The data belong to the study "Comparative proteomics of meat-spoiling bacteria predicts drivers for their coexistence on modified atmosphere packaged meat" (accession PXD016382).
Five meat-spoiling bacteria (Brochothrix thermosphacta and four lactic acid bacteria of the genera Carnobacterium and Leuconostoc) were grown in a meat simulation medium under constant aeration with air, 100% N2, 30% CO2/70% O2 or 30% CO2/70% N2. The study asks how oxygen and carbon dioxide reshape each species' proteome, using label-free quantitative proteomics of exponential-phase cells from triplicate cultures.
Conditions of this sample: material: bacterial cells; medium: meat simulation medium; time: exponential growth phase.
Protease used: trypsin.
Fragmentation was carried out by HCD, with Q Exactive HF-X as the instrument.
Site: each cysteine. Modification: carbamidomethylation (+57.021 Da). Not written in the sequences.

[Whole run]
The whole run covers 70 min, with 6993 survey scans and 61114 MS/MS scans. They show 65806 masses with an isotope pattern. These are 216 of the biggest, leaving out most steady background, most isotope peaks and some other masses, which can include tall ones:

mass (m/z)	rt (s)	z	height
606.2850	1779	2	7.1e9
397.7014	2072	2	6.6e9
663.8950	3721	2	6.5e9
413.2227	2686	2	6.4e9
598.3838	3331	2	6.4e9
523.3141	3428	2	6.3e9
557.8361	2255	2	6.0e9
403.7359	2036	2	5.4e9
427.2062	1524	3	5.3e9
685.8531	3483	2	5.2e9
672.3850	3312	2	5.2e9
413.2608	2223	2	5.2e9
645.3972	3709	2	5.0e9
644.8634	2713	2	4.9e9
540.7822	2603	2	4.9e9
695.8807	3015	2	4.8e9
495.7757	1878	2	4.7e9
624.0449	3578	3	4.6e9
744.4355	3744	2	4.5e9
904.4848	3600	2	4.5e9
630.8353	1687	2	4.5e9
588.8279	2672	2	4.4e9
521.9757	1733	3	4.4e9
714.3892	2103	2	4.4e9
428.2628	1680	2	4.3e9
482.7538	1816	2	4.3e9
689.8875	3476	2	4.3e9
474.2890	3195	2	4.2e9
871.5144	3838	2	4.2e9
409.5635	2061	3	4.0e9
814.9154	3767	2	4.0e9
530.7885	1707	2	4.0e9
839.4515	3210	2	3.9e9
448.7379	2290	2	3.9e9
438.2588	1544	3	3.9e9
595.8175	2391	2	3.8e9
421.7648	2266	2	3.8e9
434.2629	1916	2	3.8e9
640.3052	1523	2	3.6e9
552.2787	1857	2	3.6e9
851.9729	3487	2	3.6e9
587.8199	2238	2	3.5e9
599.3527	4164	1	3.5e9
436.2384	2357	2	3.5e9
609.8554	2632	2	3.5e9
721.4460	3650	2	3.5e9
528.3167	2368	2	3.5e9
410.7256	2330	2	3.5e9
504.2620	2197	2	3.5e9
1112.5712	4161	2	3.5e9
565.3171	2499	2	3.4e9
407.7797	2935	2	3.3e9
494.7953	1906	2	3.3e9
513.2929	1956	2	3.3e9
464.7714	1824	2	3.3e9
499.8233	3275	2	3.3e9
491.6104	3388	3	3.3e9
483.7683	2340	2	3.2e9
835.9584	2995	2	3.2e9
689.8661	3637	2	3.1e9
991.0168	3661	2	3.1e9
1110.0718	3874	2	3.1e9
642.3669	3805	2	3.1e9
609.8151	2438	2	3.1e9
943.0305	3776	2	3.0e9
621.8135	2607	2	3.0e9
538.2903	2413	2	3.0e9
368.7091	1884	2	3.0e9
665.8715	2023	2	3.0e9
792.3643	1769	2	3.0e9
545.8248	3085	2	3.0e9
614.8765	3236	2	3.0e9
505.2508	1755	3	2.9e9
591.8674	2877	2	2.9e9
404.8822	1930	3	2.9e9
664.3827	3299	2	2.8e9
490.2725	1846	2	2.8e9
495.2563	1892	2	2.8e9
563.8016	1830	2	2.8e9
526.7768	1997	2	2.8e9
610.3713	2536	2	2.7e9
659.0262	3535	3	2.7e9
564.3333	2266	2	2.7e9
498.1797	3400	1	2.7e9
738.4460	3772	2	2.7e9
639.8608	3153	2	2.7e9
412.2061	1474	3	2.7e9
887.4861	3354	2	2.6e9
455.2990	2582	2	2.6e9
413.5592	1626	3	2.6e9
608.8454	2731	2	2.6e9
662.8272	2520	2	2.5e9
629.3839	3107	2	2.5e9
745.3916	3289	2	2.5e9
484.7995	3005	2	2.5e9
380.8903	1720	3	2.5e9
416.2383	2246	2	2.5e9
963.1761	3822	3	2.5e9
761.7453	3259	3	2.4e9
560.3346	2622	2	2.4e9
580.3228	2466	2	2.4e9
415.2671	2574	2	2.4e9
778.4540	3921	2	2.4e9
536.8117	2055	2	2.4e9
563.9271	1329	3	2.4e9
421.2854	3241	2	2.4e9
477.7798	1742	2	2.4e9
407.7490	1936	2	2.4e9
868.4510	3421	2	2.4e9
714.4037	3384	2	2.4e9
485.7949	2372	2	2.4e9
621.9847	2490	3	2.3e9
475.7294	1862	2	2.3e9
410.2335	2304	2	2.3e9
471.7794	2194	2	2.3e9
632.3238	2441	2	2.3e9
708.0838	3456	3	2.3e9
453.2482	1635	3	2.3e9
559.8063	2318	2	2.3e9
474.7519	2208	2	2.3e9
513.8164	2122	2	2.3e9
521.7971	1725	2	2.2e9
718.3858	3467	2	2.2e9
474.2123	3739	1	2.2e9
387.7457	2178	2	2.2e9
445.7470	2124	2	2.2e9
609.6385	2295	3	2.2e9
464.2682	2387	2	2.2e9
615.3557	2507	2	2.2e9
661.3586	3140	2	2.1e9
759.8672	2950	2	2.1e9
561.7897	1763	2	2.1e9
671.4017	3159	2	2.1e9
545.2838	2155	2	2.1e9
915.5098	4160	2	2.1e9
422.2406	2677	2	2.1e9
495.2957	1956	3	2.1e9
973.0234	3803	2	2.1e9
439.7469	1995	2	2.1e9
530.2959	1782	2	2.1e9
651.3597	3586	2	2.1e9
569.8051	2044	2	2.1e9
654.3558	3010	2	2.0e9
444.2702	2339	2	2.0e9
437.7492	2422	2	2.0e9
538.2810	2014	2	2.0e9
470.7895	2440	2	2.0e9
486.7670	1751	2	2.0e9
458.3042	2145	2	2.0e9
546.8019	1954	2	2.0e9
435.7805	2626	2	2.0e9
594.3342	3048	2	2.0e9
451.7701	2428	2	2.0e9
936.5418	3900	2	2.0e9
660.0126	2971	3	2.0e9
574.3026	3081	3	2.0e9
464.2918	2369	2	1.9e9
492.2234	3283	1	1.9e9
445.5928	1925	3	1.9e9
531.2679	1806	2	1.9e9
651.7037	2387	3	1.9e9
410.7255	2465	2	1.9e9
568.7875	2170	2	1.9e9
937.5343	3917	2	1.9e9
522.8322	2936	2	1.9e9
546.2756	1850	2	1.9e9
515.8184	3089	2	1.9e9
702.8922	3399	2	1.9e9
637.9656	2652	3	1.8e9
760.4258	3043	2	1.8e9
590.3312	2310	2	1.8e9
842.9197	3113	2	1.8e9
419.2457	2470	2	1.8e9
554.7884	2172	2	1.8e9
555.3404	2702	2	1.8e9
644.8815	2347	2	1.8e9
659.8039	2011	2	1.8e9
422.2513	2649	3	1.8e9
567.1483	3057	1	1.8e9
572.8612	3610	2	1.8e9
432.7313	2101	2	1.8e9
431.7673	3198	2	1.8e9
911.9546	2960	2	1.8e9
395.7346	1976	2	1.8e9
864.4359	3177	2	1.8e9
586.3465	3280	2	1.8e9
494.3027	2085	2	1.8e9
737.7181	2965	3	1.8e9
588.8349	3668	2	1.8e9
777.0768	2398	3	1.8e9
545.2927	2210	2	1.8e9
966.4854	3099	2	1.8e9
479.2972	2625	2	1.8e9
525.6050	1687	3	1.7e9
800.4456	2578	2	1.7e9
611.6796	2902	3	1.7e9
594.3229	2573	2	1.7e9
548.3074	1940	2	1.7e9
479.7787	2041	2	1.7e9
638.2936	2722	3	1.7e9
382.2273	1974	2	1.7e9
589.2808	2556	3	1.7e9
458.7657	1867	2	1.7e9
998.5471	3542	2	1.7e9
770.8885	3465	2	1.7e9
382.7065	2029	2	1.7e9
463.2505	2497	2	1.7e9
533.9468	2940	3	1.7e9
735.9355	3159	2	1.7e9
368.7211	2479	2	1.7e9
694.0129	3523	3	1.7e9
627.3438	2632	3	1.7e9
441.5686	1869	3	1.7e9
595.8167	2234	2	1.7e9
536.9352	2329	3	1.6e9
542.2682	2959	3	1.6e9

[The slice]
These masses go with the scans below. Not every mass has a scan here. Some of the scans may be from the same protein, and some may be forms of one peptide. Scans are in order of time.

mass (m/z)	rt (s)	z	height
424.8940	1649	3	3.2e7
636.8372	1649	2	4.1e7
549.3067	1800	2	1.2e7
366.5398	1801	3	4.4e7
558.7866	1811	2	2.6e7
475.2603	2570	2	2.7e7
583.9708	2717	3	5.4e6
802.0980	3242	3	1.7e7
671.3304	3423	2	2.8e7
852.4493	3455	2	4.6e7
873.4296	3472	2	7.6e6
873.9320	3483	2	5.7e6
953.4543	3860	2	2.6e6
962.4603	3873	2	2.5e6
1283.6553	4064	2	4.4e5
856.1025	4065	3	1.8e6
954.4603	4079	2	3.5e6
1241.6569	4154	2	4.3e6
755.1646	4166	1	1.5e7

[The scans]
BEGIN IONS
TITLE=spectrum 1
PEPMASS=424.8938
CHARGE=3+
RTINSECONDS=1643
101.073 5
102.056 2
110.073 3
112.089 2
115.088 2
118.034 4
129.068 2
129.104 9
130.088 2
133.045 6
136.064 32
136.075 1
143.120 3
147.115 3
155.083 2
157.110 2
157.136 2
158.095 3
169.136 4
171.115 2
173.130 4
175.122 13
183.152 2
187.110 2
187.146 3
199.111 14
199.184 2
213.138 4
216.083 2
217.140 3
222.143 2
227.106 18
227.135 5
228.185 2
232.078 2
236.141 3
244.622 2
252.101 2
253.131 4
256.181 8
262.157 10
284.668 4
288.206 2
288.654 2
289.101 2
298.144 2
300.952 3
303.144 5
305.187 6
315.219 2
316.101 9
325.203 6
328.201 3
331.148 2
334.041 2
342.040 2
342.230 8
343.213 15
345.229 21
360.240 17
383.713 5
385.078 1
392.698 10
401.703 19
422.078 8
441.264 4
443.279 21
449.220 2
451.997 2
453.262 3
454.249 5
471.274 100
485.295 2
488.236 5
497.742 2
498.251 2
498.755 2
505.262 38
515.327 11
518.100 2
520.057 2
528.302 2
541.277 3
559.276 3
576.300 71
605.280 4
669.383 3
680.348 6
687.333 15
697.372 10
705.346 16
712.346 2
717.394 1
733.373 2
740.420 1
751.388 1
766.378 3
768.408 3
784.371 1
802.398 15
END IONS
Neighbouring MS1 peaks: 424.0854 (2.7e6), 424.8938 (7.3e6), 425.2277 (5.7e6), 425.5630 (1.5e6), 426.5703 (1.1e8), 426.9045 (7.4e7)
Fragment annotation: [(101.073, "immonium Q"), (102.056, "immonium E"), (112.089, "immonium R-NH3"), (133.045, "immonium C(cam)"), (143.120, "GL-CO internal"), (157.110, "y1-H2O"), (158.095, "y1-NH3"), (171.115, "GL internal"), (175.122, "y1"), (187.110, "VS internal"), (199.111, "PE-CO internal"), (227.106, "PE internal"), (227.135, "b4-H2O 2+"), (228.185, "a2"), (232.078, "AC internal"), (236.141, "b4 2+"), (244.622, "y4-NH3 2+"), (256.181, "b2"), (284.668, "b5 2+"), (288.206, "y2"), (288.654, "y5 2+"), (289.101, "ACG internal"), (298.144, "PEA internal"), (315.219, "a3"), (325.203, "b3-H2O"), (328.201, "y3-NH3"), (331.148, "CGL internal"), (343.213, "b3"), (345.229, "y3"), (392.698, "y7-H2O 2+"), (401.703, "y7 2+"), (443.279, "a4"), (453.262, "b4-H2O"), (454.249, "b4-NH3"), (471.274, "b4"), (488.236, "y4-NH3"), (505.262, "y4"), (559.276, "y5-NH3"), (576.300, "y5"), (680.348, "b6-NH3"), (687.333, "y6-H2O"), (697.372, "b6"), (705.346, "y6"), (740.420, "a7"), (751.388, "b7-NH3"), (768.408, "b7"), (802.398, "y7")]
Likeliest peptide: RVSQPEACGLR
Conf.: firm, 99%
Protein: VOC family protein (CKN69_05610, A0A2R8A2C2)

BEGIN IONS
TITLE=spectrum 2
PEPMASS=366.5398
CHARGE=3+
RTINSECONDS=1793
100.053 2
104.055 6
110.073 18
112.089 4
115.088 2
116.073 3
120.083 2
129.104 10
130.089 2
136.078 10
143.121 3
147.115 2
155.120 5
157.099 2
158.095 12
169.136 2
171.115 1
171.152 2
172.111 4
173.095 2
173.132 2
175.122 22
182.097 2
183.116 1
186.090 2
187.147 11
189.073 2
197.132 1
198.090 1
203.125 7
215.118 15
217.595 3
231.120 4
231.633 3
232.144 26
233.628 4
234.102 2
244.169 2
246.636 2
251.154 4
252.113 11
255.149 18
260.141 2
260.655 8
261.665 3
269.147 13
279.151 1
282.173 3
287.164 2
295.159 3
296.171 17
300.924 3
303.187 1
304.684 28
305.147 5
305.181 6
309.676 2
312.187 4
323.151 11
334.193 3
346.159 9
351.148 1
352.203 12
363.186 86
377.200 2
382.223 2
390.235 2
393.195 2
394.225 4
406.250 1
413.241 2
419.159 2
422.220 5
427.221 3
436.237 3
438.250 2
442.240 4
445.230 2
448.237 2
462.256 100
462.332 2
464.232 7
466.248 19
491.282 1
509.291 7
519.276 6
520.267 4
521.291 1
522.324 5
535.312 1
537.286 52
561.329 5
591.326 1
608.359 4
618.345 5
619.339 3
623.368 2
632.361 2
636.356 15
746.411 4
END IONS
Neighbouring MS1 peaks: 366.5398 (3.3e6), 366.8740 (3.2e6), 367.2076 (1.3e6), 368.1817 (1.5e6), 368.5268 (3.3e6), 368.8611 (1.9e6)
Fragment annotation: [(104.055, "immonium M"), (110.073, "immonium H"), (112.089, "immonium R-NH3"), (143.121, "AV-CO internal"), (158.095, "y1-NH3"), (171.115, "AV internal"), (175.122, "y1"), (182.097, "y3 2+"), (186.090, "NA internal"), (187.147, "a2"), (189.073, "MG internal"), (197.132, "b2-H2O"), (203.125, "VM-CO internal"), (215.118, "y2-NH3"), (231.120, "VM internal"), (231.633, "y4 2+"), (232.144, "y2"), (233.628, "b4 2+"), (251.154, "IH internal"), (252.113, "HN internal"), (260.141, "b5-H2O 2+"), (269.147, "b5 2+"), (295.159, "y8 3+"), (309.676, "b6-H2O 2+"), (323.151, "HNA internal"), (334.193, "b3-H2O"), (346.159, "y3-NH3"), (352.203, "b3"), (363.186, "y3"), (422.220, "HNAV internal"), (436.237, "IHNA internal"), (438.250, "a4"), (442.240, "y8 2+"), (445.230, "y4-NH3"), (448.237, "b4-H2O"), (462.256, "y4"), (466.248, "b4"), (509.291, "a5"), (519.276, "b5-H2O"), (537.286, "b5"), (561.329, "y5"), (608.359, "a6"), (618.345, "b6-H2O"), (632.361, "y6"), (636.356, "b6"), (746.411, "y7")]
Likeliest peptide: TIHNAVVMGR
Conf.: firm, 99%
Protein: Dihydrofolate reductase (CKN69_10295, A0A2R8A0C8)

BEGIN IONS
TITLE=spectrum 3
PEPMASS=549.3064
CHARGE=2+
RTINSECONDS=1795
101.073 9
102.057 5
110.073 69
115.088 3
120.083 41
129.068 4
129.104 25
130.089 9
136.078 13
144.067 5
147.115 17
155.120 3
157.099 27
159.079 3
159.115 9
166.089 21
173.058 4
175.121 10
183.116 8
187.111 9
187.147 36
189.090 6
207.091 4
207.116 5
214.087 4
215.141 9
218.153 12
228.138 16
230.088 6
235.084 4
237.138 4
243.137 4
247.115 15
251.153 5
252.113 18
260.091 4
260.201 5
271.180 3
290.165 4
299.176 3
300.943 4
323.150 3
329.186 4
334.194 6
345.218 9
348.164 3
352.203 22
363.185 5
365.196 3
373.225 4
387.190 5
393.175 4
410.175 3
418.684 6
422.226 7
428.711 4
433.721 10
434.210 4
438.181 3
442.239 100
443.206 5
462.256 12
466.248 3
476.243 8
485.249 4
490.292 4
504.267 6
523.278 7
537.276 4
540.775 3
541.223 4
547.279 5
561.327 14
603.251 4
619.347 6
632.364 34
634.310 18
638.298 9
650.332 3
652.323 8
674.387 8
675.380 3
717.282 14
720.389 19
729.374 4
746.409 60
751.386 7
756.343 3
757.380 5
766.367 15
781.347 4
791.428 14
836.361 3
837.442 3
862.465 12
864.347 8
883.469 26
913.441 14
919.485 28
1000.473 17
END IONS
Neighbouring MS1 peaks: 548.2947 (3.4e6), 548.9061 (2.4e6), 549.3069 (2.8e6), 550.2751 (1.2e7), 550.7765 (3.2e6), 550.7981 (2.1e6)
The same neutral mass as scan 2, at another charge and at about the same time. The peaks in common include that scan's b4, y1, y3, y4, y5, y6, y7 and y8 2+.
Fragment annotation: [(110.073, "immonium H"), (175.121, "y1"), (187.147, "a2"), (215.141, "b2"), (323.150, "HNA internal"), (334.194, "b3-H2O"), (352.203, "b3"), (363.185, "y3"), (365.196, "y7-NH3 2+"), (433.721, "y8-NH3 2+"), (442.239, "y8 2+"), (462.256, "y4"), (466.248, "b4"), (561.327, "y5"), (632.364, "y6"), (746.409, "y7"), (883.469, "y8")]
Likeliest peptide: TIHNAVVMGR
Conf.: firm, 99%
Protein: Dihydrofolate reductase (CKN69_10295, A0A2R8A0C8)
Probably mixed in: VSFNETSSTK/2 at m/z 550.27, with y1 147.115, b2 187.111, y5 523.278, y6 652.323, y7 766.367, y8 913.441, y9 1000.473

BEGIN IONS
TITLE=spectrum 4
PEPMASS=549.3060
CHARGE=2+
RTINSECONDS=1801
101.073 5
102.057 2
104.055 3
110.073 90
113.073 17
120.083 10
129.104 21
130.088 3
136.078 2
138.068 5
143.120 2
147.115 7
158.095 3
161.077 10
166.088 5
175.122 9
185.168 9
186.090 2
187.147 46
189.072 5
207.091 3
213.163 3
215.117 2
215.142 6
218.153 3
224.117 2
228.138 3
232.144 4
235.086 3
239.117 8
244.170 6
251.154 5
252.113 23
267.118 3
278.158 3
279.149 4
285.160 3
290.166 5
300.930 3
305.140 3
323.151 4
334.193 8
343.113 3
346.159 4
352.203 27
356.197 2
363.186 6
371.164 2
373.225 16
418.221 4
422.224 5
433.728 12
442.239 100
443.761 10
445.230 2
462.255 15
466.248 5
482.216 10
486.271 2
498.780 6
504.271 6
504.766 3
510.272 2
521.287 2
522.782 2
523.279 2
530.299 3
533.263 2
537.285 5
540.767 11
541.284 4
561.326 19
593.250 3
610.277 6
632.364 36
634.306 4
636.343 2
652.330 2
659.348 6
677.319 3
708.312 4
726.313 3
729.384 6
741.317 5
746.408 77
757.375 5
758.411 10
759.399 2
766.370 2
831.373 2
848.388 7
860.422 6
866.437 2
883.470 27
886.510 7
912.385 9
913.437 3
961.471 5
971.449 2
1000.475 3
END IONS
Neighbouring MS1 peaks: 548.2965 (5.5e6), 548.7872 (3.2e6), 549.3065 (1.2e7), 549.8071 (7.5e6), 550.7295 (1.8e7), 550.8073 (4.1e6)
Same neutral mass as scan 2, in a different charge state and at about the same time. The peaks in common include that scan's y1, y2, y3, y4, y5, y6, y7 and y8 2+.
Fragment annotation: [(104.055, "immonium M"), (110.073, "immonium H"), (158.095, "y1-NH3"), (161.077, "MG-CO internal"), (175.122, "y1"), (186.090, "NA internal"), (187.147, "a2"), (189.072, "MG internal"), (215.117, "y2-NH3"), (215.142, "b2"), (224.117, "HN-CO internal"), (232.144, "y2"), (251.154, "IH internal"), (252.113, "HN internal"), (285.160, "NAV internal"), (323.151, "HNA internal"), (334.193, "b3-H2O"), (346.159, "y3-NH3"), (352.203, "b3"), (363.186, "y3"), (422.224, "HNAV internal"), (433.728, "y8-NH3 2+"), (442.239, "y8 2+"), (445.230, "y4-NH3"), (462.255, "y4"), (466.248, "b4"), (498.780, "y9 2+"), (537.285, "b5"), (561.326, "y5"), (632.364, "y6"), (729.384, "y7-NH3"), (746.408, "y7"), (866.437, "y8-NH3"), (883.470, "y8")]
Likeliest peptide: TIHNAVVMGR
Conf.: firm, 99%
Protein: Dihydrofolate reductase (CKN69_10295, A0A2R8A0C8)
Probably mixed in: VSFNETSSTK/2 at m/z 550.27, with y1 147.115, y5 523.279, y7 766.370, y8 913.437, y9 1000.475

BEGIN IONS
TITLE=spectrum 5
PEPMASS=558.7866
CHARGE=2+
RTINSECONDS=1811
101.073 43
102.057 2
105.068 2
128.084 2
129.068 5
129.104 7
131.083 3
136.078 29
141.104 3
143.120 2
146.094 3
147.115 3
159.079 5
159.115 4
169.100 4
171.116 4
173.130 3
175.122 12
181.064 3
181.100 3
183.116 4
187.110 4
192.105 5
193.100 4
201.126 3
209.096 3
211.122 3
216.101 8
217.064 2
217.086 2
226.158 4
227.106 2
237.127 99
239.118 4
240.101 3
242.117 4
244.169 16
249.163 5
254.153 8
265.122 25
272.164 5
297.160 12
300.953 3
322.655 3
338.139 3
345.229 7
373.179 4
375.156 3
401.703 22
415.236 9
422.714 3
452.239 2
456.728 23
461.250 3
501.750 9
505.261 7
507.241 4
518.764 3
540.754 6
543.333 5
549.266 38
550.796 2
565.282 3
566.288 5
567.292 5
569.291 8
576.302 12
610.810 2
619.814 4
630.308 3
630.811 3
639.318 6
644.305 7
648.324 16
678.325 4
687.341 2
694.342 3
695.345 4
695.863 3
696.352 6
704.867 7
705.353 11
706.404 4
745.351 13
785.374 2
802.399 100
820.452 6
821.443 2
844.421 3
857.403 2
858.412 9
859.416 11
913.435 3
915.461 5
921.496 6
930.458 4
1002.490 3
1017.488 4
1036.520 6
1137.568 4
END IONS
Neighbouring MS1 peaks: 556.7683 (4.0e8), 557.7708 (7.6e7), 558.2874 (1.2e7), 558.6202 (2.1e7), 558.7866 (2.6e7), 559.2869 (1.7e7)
Compared with scan 1, this peptide measures about 156.10 Da lighter. The peaks in common include scan 1's y1, y3, y4, y5, y7 and y7 2+. Moved by the same mass: that scan's b3 to 187.110 (b2 here).
Fragment annotation: [(101.073, "immonium Q"), (102.057, "immonium E"), (159.115, "a2"), (169.100, "b2-H2O"), (175.122, "y1"), (187.110, "b2"), (297.160, "b3-H2O"), (345.229, "y3"), (401.703, "y7 2+"), (456.728, "y8-H2O 2+"), (505.261, "y4"), (576.302, "y5"), (785.374, "y7-NH3"), (802.399, "y7"), (913.435, "y8-NH3"), (930.458, "y8"), (1017.488, "y9")]
Likeliest peptide: VSQPEACGLR
Conf.: firm, 99%
Protein: VOC family protein (CKN69_05610, A0A2R8A2C2)

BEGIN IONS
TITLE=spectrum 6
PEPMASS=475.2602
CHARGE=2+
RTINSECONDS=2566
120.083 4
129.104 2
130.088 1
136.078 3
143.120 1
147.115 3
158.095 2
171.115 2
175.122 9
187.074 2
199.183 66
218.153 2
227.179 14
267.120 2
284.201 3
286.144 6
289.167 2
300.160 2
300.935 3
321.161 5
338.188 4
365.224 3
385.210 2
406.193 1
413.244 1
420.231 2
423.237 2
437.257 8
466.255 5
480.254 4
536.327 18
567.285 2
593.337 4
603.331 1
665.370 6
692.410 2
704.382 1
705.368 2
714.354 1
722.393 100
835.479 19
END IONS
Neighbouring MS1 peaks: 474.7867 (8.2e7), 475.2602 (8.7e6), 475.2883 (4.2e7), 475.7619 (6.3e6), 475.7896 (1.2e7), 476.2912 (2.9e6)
Fragment annotation: [(120.083, "immonium F"), (129.104, "y1-H2O"), (130.088, "y1-NH3"), (147.115, "y1"), (218.153, "y2"), (365.224, "y3"), (466.255, "parent-H2O 2+"), (480.254, "y4"), (567.285, "b5-H2O"), (593.337, "y5"), (692.410, "y6"), (714.354, "b6-H2O")]
Likeliest peptide: QEVLDFAK
Conf.: good, 90%
Protein: Dihydrofolate reductase (CKN69_10295, A0A2R8A0C8)
Probably mixed in: LLGEVVYR/2 at m/z 474.79, with y1 175.122, b2 227.179, b3 284.201, y2 338.188, b4 413.244, y3 437.257, y4 536.327, y5 665.370, y6 722.393, y7 835.479

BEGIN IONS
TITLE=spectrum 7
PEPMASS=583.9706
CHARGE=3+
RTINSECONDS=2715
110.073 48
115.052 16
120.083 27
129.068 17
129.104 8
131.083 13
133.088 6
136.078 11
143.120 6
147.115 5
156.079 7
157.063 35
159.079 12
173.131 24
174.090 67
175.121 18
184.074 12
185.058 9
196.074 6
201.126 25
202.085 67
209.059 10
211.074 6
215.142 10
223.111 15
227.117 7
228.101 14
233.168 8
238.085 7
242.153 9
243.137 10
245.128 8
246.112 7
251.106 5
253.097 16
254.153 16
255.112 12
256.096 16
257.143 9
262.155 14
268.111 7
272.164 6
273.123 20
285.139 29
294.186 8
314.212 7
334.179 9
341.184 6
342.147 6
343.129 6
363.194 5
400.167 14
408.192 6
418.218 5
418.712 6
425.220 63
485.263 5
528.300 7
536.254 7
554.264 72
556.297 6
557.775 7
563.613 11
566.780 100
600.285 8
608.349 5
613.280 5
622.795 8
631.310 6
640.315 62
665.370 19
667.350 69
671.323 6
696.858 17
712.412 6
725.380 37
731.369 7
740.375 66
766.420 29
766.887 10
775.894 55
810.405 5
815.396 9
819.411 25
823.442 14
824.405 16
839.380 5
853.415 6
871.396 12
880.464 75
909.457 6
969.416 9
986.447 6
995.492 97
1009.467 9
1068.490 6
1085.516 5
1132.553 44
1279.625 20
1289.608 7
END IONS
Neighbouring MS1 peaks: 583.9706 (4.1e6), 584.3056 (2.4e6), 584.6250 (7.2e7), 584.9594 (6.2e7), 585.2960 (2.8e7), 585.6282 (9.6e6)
Fragment annotation: [(120.083, "immonium F"), (129.104, "y1-H2O"), (136.078, "immonium Y"), (147.115, "y1"), (223.111, "a2"), (246.112, "b4-NH3 2+"), (251.106, "b2"), (294.186, "y2"), (600.285, "b11 2+"), (608.349, "y6"), (665.370, "y7"), (766.420, "y8"), (871.396, "b7")]
Likeliest peptide: SYEKDTFITGGTGVFK
Conf.: good, 90%
Protein: Dihydrofolate reductase (CKN69_10295, A0A2R8A0C8)
Probably mixed in: NSASIFHDGGVLEYSR/3 at m/z 584.63, with y1 175.121, b2 202.085, y2 262.155, b3 273.123, y3 425.220, y4 554.264, y5 667.350, y7 823.442, y8 880.464, b10 986.447, y9 995.492, b11 1085.516, y10 1132.553, y11 1279.625

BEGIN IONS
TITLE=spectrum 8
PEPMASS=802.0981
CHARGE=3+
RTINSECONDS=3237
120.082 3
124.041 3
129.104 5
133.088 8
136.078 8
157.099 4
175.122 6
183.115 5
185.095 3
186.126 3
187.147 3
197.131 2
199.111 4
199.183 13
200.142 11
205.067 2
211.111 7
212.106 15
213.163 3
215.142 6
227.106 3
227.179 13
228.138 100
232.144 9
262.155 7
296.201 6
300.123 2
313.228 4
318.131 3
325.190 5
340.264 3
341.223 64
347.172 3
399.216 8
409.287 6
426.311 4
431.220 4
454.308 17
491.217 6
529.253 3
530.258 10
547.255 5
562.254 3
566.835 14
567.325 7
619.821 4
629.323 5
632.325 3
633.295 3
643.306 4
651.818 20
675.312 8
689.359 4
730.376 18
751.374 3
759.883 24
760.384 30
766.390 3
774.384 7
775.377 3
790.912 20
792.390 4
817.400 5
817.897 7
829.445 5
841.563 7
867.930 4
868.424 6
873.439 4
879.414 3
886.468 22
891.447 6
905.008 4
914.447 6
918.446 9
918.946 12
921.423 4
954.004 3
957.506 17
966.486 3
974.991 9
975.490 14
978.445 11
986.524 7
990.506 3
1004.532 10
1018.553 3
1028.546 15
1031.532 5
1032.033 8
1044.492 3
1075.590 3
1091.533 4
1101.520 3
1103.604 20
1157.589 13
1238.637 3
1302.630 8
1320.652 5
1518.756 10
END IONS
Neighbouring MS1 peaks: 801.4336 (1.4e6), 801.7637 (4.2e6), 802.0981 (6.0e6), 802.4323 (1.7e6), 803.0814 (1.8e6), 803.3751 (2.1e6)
Fragment annotation: [(129.104, "GV-CO internal"), (136.078, "immonium Y"), (157.099, "GV internal"), (175.122, "y1"), (187.147, "LT-CO internal"), (197.131, "LT-H2O internal"), (199.111, "PT internal"), (199.183, "II-CO internal"), (200.142, "a2"), (211.111, "b2-NH3"), (215.142, "LT internal"), (227.179, "II internal"), (228.138, "b2"), (262.155, "y2"), (300.123, "TTD-H2O internal"), (313.228, "a3"), (318.131, "TTD internal"), (340.264, "IIL internal"), (341.223, "b3"), (399.216, "y3"), (426.311, "a4"), (431.220, "LTTD internal"), (454.308, "b4"), (491.217, "PTYE internal"), (530.258, "y4"), (562.254, "PTYEA internal"), (629.323, "y5"), (633.295, "PTYEAA internal"), (730.376, "y6"), (751.374, "y14-NH3 2+"), (759.883, "y14 2+"), (760.384, "y14 2+ iso1"), (817.400, "y15 2+"), (817.897, "y15 2+ iso1"), (829.445, "y7"), (886.468, "y8"), (918.446, "y17 2+"), (918.946, "y17 2+ iso1"), (957.506, "y9"), (974.991, "y18 2+"), (975.490, "y18 2+ iso1"), (1028.546, "y10"), (1031.532, "y19 2+"), (1032.033, "y19 2+ iso1"), (1157.589, "y11"), (1320.652, "y12"), (1518.756, "y14")]
Likeliest peptide: INIILTTDPTYEAAGVTVMHSR picked at isotope +2
Conf.: firm, 99%
Protein: Dihydrofolate reductase (CKN69_10295, A0A2R8A0C8)

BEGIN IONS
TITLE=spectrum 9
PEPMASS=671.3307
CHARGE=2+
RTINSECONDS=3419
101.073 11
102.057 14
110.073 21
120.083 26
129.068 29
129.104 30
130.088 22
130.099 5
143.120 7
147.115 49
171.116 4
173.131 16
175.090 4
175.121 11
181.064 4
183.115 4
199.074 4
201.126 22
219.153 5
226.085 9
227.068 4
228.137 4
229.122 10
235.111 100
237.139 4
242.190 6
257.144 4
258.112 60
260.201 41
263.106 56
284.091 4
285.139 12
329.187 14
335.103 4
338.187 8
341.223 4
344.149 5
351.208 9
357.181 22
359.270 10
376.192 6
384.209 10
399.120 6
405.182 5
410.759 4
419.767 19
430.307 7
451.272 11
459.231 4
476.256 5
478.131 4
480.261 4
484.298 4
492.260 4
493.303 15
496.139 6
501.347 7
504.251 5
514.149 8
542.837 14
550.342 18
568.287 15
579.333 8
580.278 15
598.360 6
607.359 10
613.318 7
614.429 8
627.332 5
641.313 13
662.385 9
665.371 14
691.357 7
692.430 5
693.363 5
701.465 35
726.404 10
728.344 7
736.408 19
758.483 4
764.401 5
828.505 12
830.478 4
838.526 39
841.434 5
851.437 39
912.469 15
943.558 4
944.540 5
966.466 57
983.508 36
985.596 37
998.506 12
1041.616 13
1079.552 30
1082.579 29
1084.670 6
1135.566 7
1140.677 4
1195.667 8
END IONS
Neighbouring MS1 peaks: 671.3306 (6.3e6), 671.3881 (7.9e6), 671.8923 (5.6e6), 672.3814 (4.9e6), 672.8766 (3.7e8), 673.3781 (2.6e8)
Fragment annotation: [(120.083, "immonium F"), (175.121, "y1"), (235.111, "a2"), (263.106, "b2"), (338.187, "y2"), (344.149, "LDD internal"), (376.192, "b3"), (451.272, "y3"), (550.342, "y4"), (665.371, "y5"), (736.408, "y6"), (851.437, "y7"), (966.466, "y8"), (1079.552, "y9")]
Likeliest peptide: DFLDDADVLYR
Conf.: firm, 99%
Protein: Dihydrofolate reductase (CKN69_10295, A0A2R8A0C8)

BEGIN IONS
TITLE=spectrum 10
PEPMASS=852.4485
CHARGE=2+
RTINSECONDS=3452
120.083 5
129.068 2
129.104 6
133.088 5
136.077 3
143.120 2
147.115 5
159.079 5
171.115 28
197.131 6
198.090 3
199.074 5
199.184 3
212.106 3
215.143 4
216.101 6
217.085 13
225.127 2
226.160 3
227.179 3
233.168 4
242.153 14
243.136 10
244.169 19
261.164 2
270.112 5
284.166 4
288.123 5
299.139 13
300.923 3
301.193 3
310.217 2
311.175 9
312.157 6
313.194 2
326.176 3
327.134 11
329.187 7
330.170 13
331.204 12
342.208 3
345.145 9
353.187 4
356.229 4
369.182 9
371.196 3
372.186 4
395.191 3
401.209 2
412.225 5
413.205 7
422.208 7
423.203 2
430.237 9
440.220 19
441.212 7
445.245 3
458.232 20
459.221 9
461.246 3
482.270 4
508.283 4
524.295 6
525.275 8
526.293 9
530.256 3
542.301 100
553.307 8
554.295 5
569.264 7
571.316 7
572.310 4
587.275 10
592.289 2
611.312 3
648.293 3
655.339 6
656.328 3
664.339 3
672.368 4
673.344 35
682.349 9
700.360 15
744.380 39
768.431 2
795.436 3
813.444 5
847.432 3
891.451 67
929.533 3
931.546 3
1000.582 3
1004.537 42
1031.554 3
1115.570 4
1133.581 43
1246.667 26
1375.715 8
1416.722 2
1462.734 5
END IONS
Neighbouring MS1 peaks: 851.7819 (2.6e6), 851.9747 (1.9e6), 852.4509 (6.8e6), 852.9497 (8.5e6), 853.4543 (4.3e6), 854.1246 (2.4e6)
Fragment annotation: [(120.083, "immonium F"), (129.068, "GA internal"), (129.104, "y1-H2O"), (143.120, "a2"), (147.115, "y1"), (159.079, "AS internal"), (171.115, "b2"), (198.090, "GAS-H2O internal"), (199.074, "SE-H2O internal"), (212.106, "PN internal"), (215.143, "EL-CO internal"), (216.101, "GAS internal"), (217.085, "SE internal"), (225.127, "EL-H2O internal"), (226.160, "y2-H2O"), (233.168, "IF-CO internal"), (242.153, "b3"), (243.136, "EL internal"), (244.169, "y2"), (261.164, "IF internal"), (270.112, "ASE-H2O internal"), (288.123, "ASE internal"), (299.139, "PNS internal"), (301.193, "a4"), (311.175, "b4-H2O"), (312.157, "SEL-H2O internal"), (313.194, "y3-H2O"), (329.187, "b4"), (330.170, "SEL internal"), (331.204, "y3"), (345.145, "GASE internal"), (401.209, "ASEL internal"), (430.237, "a5"), (440.220, "b5-H2O"), (445.245, "y4"), (458.232, "b5"), (461.246, "EIFA internal"), (524.295, "y5-H2O"), (525.275, "y5-NH3"), (542.301, "y5"), (553.307, "b6-H2O"), (571.316, "b6"), (655.339, "y6-H2O"), (672.368, "a7"), (673.344, "y6"), (682.349, "b7-H2O"), (700.360, "b7"), (744.380, "y7"), (795.436, "b8-H2O"), (813.444, "b8"), (891.451, "y8"), (1004.537, "y9"), (1031.554, "b10"), (1115.570, "y10-H2O"), (1133.581, "y10"), (1246.667, "y11"), (1375.715, "y12"), (1462.734, "y13")]
Likeliest peptide: LGASELEIFAMPNSPK
Conf.: firm, 99%
Protein: VOC family protein (CKN69_05610, A0A2R8A2C2)

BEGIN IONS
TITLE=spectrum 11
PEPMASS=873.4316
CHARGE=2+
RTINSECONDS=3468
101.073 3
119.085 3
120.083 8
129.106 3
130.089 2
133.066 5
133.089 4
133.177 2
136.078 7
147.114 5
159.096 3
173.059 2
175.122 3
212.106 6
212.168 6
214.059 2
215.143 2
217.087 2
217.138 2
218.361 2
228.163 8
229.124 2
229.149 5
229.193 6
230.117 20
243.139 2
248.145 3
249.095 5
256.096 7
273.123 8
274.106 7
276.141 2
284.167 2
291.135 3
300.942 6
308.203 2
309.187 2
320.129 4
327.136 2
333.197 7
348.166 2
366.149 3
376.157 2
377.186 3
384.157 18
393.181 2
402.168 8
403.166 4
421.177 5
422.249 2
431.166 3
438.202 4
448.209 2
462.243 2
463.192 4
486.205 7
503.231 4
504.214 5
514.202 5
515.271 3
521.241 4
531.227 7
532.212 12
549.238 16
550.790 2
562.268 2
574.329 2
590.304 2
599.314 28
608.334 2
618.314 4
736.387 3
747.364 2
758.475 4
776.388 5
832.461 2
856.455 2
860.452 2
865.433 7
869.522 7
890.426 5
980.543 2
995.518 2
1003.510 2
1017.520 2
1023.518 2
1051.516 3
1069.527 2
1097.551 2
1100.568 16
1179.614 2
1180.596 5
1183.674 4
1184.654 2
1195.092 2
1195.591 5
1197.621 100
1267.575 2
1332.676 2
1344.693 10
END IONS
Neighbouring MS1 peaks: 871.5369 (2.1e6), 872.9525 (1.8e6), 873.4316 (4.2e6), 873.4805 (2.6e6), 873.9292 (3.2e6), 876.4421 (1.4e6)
Fragment annotation: [(101.073, "immonium Q"), (120.083, "immonium F"), (129.106, "y1-H2O"), (130.089, "y1-NH3"), (147.114, "y1"), (159.096, "immonium W"), (173.059, "b2"), (212.106, "TQ-H2O internal"), (217.087, "DT internal"), (230.117, "TQ internal"), (256.096, "b3-H2O"), (274.106, "b3"), (308.203, "PPL internal"), (333.197, "y2"), (377.186, "TQF internal"), (384.157, "b4-H2O"), (402.168, "b4"), (462.243, "y3"), (521.241, "a5"), (531.227, "b5-H2O"), (532.212, "b5-NH3"), (549.238, "b5"), (550.790, "y8 2+"), (590.304, "y4"), (599.314, "y9 2+"), (736.387, "PPLNWQ internal"), (776.388, "y5"), (890.426, "y6"), (1003.510, "y7"), (1100.568, "y8"), (1179.614, "y9-H2O"), (1180.596, "y9-NH3"), (1197.621, "y9"), (1344.693, "y10")]
Likeliest peptide: GDTQFPPLNWQEWK
Conf.: firm, 99%
Protein: Dihydrofolate reductase (CKN69_10295, A0A2R8A0C8)

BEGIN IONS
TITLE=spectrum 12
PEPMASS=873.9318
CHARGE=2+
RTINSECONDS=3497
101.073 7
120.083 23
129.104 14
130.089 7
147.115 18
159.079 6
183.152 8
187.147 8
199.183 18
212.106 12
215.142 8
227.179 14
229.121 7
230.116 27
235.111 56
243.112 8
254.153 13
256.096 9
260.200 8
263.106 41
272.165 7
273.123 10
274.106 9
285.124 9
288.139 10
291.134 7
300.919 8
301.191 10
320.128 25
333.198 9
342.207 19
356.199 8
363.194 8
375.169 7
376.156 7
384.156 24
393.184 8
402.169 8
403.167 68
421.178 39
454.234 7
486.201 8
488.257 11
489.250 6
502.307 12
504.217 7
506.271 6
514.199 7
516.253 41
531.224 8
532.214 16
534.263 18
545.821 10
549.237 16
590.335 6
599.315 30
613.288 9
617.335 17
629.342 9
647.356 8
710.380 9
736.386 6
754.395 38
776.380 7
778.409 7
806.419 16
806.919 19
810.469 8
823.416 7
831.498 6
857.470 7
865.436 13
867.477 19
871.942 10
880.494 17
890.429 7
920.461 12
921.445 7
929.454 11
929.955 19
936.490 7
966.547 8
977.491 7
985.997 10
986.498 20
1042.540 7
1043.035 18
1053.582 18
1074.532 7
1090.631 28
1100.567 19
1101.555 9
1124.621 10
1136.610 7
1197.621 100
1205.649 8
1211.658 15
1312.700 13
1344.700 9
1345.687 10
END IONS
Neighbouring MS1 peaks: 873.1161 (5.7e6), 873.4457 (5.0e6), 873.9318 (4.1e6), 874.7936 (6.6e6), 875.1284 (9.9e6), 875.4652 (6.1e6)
Fragment annotation: [(101.073, "immonium Q"), (120.083, "immonium F"), (129.104, "y1-H2O"), (130.089, "y1-NH3"), (147.115, "y1"), (256.096, "b3-H2O"), (274.106, "b3"), (333.198, "y2"), (384.156, "b4-H2O"), (402.169, "b4"), (531.224, "b5-H2O"), (532.214, "b5-NH3"), (549.237, "b5"), (599.315, "y9 2+"), (736.386, "PPLNWQ internal"), (776.380, "y5"), (778.409, "y12-H2O 2+"), (890.429, "y6"), (986.498, "y7-NH3"), (1100.567, "y8"), (1197.621, "y9"), (1344.700, "y10")]
Likeliest peptide: GDTQFPPLNWQEWK picked at isotope +1
Conf.: firm, 99%
Protein: Dihydrofolate reductase (CKN69_10295, A0A2R8A0C8)

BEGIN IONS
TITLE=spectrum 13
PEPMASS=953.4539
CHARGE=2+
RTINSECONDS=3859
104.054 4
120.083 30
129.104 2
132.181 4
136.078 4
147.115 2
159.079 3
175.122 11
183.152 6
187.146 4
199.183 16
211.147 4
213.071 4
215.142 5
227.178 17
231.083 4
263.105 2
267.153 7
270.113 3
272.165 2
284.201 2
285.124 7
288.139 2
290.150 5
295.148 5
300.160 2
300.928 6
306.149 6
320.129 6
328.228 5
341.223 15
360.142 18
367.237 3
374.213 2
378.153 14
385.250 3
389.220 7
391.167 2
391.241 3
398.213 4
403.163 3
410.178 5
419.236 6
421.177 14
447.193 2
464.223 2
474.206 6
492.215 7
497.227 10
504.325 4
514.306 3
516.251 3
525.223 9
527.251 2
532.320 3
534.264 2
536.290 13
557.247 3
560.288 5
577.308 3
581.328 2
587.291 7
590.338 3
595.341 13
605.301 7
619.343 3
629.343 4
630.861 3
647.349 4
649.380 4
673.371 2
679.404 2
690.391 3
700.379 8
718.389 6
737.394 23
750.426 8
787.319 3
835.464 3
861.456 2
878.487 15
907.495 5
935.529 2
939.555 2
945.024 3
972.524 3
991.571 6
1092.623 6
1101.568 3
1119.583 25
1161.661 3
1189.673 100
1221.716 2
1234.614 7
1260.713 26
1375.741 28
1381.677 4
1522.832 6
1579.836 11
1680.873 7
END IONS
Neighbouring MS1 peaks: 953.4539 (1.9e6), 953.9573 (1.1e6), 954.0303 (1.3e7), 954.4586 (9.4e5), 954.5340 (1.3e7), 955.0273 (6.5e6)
Fragment annotation: [(104.054, "immonium M"), (120.083, "immonium F"), (213.071, "b2-H2O"), (231.083, "b2"), (270.113, "PDG internal"), (285.124, "y2"), (360.142, "b3-H2O"), (378.153, "b3"), (398.213, "y3"), (410.178, "FFD internal"), (497.227, "a4"), (525.223, "b4"), (527.251, "y4"), (557.247, "FFFD internal"), (560.288, "y10 2+"), (590.338, "PLELH internal"), (737.394, "y6"), (787.319, "b6"), (907.495, "y8"), (1101.568, "y10-H2O"), (1119.583, "y10"), (1234.614, "y11"), (1381.677, "y12")]
Likeliest peptide: M(+15.99)T(-18.01)FFFDPDGLPLELHE
Conf.: good, 90%
Protein: VOC family protein (CKN69_05610, A0A2R8A2C2)

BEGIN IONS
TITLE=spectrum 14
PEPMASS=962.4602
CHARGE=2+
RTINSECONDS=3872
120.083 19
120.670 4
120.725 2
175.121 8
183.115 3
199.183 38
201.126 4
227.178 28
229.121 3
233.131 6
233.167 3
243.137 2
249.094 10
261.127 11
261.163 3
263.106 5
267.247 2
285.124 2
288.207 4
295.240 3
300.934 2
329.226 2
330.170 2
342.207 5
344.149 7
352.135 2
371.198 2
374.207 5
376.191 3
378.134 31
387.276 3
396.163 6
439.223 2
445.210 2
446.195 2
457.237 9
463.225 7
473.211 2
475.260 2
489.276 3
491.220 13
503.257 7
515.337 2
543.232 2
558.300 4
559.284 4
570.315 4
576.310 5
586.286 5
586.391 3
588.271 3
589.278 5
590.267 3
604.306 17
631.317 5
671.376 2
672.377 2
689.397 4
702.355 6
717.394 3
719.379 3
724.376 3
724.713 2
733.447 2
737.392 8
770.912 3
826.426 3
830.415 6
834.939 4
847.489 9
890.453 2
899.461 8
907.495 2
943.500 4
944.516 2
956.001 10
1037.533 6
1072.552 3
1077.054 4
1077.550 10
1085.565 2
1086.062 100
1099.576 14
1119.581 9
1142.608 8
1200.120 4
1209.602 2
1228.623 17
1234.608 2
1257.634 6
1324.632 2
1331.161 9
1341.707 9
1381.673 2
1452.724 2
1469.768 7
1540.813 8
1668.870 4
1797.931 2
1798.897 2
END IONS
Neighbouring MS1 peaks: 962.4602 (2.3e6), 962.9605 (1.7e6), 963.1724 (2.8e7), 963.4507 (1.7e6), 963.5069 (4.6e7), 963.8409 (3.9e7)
Relative to scan 13, this peptide measures about 18.01 Da heavier. The peaks in common include that scan's y2, y6, y8, y10, y11 and y12. Moved by the same mass: scan 13's b2 to 249.094, b3 to 396.163, b4 to 543.232.
Fragment annotation: [(120.083, "immonium F"), (249.094, "b2"), (285.124, "y2"), (396.163, "b3"), (543.232, "b4"), (719.379, "y6-H2O"), (737.392, "y6"), (907.495, "y8"), (1119.581, "y10"), (1234.608, "y11"), (1381.673, "y12")]
Likeliest peptide: M(+15.99)TFFFDPDGLPLELHE
Conf.: good, 90%
Protein: VOC family protein (CKN69_05610, A0A2R8A2C2)
Probably mixed in: LLFDDIPYLEQAQIEHDNFAQVLR/3 at m/z 963.17, with y1 175.121, b2 227.178, y2 288.207, y3 387.276, b4 489.276, y4 515.337, b5 604.306, b6 717.394, y6 733.447, y7 847.489, y9 1099.576, y10 1228.623, y11 1341.707, y12 1469.768, y13 1540.813, y14 1668.870

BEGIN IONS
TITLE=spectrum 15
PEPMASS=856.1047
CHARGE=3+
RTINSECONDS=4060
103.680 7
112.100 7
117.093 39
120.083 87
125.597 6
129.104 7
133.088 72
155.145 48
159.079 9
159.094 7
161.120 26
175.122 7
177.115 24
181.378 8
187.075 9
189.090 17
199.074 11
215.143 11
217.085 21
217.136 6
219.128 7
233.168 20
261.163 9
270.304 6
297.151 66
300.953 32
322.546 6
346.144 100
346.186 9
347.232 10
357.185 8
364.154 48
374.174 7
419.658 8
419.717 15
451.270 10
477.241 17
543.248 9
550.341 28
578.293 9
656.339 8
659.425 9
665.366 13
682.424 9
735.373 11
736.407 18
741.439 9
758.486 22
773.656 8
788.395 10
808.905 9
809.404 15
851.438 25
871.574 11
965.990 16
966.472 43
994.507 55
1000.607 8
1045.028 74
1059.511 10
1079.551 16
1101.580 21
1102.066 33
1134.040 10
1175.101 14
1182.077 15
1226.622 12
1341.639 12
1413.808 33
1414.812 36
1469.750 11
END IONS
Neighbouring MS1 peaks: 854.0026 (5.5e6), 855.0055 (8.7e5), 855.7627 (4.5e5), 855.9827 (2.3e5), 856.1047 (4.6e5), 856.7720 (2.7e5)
Fragment annotation: [(120.083, "immonium F"), (159.079, "TG internal"), (175.122, "y1"), (187.075, "DA internal"), (189.090, "a2"), (199.074, "b2-H2O"), (215.143, "IT internal"), (217.085, "b2"), (233.168, "FI-CO internal"), (261.163, "FI internal"), (346.144, "b3-H2O"), (364.154, "b3"), (451.270, "y3"), (477.241, "b4"), (550.341, "y4"), (578.293, "b5"), (665.366, "y5"), (735.373, "y12 2+"), (736.407, "y6"), (808.905, "y13 2+"), (809.404, "y13 2+ iso1"), (851.438, "y7"), (965.990, "y17 2+"), (966.472, "y8"), (994.507, "y18 2+"), (1045.028, "y19 2+"), (1079.551, "y9"), (1101.580, "y20 2+"), (1175.101, "y21 2+"), (1226.622, "y10"), (1341.639, "y11"), (1469.750, "y12")]
Likeliest peptide: DTFITGGTGVFKDFLDDADVLYR picked at isotope +1
Conf.: firm, 99%
Protein: Dihydrofolate reductase (CKN69_10295, A0A2R8A0C8)

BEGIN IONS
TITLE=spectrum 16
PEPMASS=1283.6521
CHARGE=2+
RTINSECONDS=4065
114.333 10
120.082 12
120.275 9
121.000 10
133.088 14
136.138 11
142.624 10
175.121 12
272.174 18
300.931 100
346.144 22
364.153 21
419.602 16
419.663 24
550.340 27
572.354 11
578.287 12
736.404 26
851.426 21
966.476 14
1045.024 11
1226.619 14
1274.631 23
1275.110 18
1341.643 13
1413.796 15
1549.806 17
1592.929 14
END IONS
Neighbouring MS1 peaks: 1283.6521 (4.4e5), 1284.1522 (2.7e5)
Fragment annotation: [(120.082, "immonium F"), (175.121, "y1"), (346.144, "b3-H2O"), (364.153, "b3"), (550.340, "y4"), (578.287, "b5"), (736.404, "y6"), (851.426, "y7"), (1045.024, "y19 2+"), (1226.619, "y10"), (1274.631, "parent-NH3 2+"), (1341.643, "y11")]
Likeliest peptide: DTFITGGTGVFKDFLDDADVLYR picked at isotope +1
Conf.: good, 90%
Protein: Dihydrofolate reductase (CKN69_10295, A0A2R8A0C8)

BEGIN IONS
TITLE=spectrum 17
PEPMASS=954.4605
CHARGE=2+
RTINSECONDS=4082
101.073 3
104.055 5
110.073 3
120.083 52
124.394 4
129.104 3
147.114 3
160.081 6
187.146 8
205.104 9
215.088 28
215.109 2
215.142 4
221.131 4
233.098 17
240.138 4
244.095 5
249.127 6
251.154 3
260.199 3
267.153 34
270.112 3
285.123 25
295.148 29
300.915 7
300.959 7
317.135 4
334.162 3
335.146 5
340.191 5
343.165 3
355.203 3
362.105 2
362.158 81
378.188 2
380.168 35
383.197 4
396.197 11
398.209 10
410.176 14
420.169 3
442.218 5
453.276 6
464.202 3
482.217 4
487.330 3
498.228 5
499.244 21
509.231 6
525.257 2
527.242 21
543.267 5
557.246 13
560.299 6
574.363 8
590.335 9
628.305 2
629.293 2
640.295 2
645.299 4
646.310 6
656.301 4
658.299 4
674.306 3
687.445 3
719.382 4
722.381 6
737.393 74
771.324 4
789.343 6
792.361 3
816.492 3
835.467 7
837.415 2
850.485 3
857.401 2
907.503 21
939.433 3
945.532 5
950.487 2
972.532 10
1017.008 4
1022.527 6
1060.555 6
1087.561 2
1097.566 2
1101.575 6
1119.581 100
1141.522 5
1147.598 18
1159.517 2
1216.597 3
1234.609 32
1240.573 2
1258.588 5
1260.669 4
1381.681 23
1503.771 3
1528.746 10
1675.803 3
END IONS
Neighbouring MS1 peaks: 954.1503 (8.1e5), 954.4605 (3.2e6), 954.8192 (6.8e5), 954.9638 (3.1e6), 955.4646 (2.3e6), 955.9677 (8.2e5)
Relative to scan 14, this peptide measures about 16.00 Da lighter. The peaks in common include that scan's y2, y6, y8, y10, y11 and y12. Shifted by that mass: that scan's b2 to 233.098, b3 to 380.168, b4 to 527.242.
Fragment annotation: [(104.055, "immonium M"), (110.073, "immonium H"), (120.083, "immonium F"), (205.104, "a2"), (215.088, "b2-H2O"), (221.131, "TF-CO internal"), (233.098, "b2"), (249.127, "TF internal"), (251.154, "LH internal"), (267.153, "FF-CO internal"), (270.112, "PDG internal"), (285.123, "y2"), (295.148, "FF internal"), (340.191, "PLE internal"), (362.158, "b3-H2O"), (378.188, "TFF-H2O internal"), (380.168, "b3"), (383.197, "PDGL internal"), (396.197, "TFF internal"), (398.209, "y3"), (410.176, "FFD internal"), (442.218, "FFF internal"), (453.276, "LPLE internal"), (499.244, "a4"), (509.231, "b4-H2O"), (527.242, "b4"), (543.267, "TFFF internal"), (557.246, "FFFD internal"), (560.299, "y10 2+"), (590.335, "PLELH internal"), (646.310, "a5"), (656.301, "b5-H2O"), (674.306, "b5"), (719.382, "y6-H2O"), (737.393, "y6"), (771.324, "b6-H2O"), (789.343, "b6"), (850.485, "y7"), (907.503, "y8"), (1022.527, "y9"), (1101.575, "y10-H2O"), (1119.581, "y10"), (1216.597, "y11-H2O"), (1234.609, "y11"), (1381.681, "y12"), (1528.746, "y13"), (1675.803, "y14")]
Likeliest peptide: MTFFFDPDGLPLELHE
Conf.: firm, 99%
Protein: VOC family protein (CKN69_05610, A0A2R8A2C2)

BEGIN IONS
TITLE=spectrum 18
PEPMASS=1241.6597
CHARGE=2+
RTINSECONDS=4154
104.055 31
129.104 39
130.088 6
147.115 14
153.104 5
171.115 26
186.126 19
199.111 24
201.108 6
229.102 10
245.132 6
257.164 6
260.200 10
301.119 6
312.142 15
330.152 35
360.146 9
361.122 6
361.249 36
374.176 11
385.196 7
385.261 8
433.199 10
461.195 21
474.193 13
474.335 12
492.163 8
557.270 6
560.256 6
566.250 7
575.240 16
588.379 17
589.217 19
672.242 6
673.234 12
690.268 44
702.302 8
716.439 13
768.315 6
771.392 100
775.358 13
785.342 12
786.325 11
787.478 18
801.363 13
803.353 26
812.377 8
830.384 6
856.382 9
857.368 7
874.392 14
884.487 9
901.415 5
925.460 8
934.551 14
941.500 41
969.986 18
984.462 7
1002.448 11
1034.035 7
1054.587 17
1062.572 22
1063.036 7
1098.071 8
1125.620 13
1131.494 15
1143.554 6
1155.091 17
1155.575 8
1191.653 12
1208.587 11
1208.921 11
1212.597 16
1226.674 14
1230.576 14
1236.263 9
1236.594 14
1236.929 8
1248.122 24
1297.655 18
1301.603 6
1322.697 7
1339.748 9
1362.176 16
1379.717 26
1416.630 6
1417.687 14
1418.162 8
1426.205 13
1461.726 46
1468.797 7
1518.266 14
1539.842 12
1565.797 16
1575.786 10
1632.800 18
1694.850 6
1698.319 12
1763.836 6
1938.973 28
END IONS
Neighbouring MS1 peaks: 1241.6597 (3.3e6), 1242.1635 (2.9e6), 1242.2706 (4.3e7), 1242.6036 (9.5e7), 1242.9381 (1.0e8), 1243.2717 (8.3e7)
Fragment annotation: [(385.261, "y3"), (771.392, "y6"), (812.377, "b7-H2O"), (830.384, "b7"), (884.487, "y7"), (925.460, "b8-H2O"), (941.500, "y8"), (1054.587, "y9"), (1125.620, "y10"), (1143.554, "b10"), (1226.674, "y11"), (1339.748, "y12"), (1468.797, "y13"), (1539.842, "y14")]
Likeliest peptide: VEEIEETIAELTALGIPCEPIR
Conf.: good, 90%
Protein: VOC family protein (CKN69_05610, A0A2R8A2C2)

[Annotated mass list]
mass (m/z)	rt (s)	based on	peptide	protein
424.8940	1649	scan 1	RVSQPEACGLR	VOC family protein (A0A2R8A2C2)
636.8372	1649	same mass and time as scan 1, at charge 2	RVSQPEACGLR	VOC family protein (A0A2R8A2C2)
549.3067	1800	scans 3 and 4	TIHNAVVMGR	Dihydrofolate reductase (A0A2R8A0C8)
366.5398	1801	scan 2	TIHNAVVMGR	Dihydrofolate reductase (A0A2R8A0C8)
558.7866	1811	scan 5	VSQPEACGLR	VOC family protein (A0A2R8A2C2)
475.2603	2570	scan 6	QEVLDFAK	Dihydrofolate reductase (A0A2R8A0C8)
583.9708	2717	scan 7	SYEKDTFITGGTGVFK	Dihydrofolate reductase (A0A2R8A0C8)
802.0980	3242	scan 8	INIILTTDPTYEAAGVTVMHSR picked at isotope +2	Dihydrofolate reductase (A0A2R8A0C8)
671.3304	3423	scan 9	DFLDDADVLYR	Dihydrofolate reductase (A0A2R8A0C8)
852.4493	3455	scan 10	LGASELEIFAMPNSPK	VOC family protein (A0A2R8A2C2)
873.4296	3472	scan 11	GDTQFPPLNWQEWK	Dihydrofolate reductase (A0A2R8A0C8)
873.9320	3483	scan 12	GDTQFPPLNWQEWK picked at isotope +1	Dihydrofolate reductase (A0A2R8A0C8)
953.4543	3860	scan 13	M(+15.99)T(-18.01)FFFDPDGLPLELHE	VOC family protein (A0A2R8A2C2)
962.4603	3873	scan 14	M(+15.99)TFFFDPDGLPLELHE	VOC family protein (A0A2R8A2C2)
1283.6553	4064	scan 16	DTFITGGTGVFKDFLDDADVLYR picked at isotope +1	Dihydrofolate reductase (A0A2R8A0C8)
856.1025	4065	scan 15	DTFITGGTGVFKDFLDDADVLYR picked at isotope +1	Dihydrofolate reductase (A0A2R8A0C8)
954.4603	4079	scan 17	MTFFFDPDGLPLELHE	VOC family protein (A0A2R8A2C2)
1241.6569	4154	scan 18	VEEIEETIAELTALGIPCEPIR	VOC family protein (A0A2R8A2C2)
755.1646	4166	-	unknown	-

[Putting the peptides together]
- Scans 1, 5, 10, 13, 14, 17 and 18: 5 peptides of VOC family protein (CKN69_05610, A0A2R8A2C2). These scans cover residues 49-75, 81-102 and 111-126 of its 126 residues.
- Scans 2, 3, 4, 6, 7, 8, 9, 11, 12, 15 and 16: 7 peptides of Dihydrofolate reductase (CKN69_10295, A0A2R8A0C8). These scans cover residues 35-44, 59-115 and 124-137 of its 162 residues.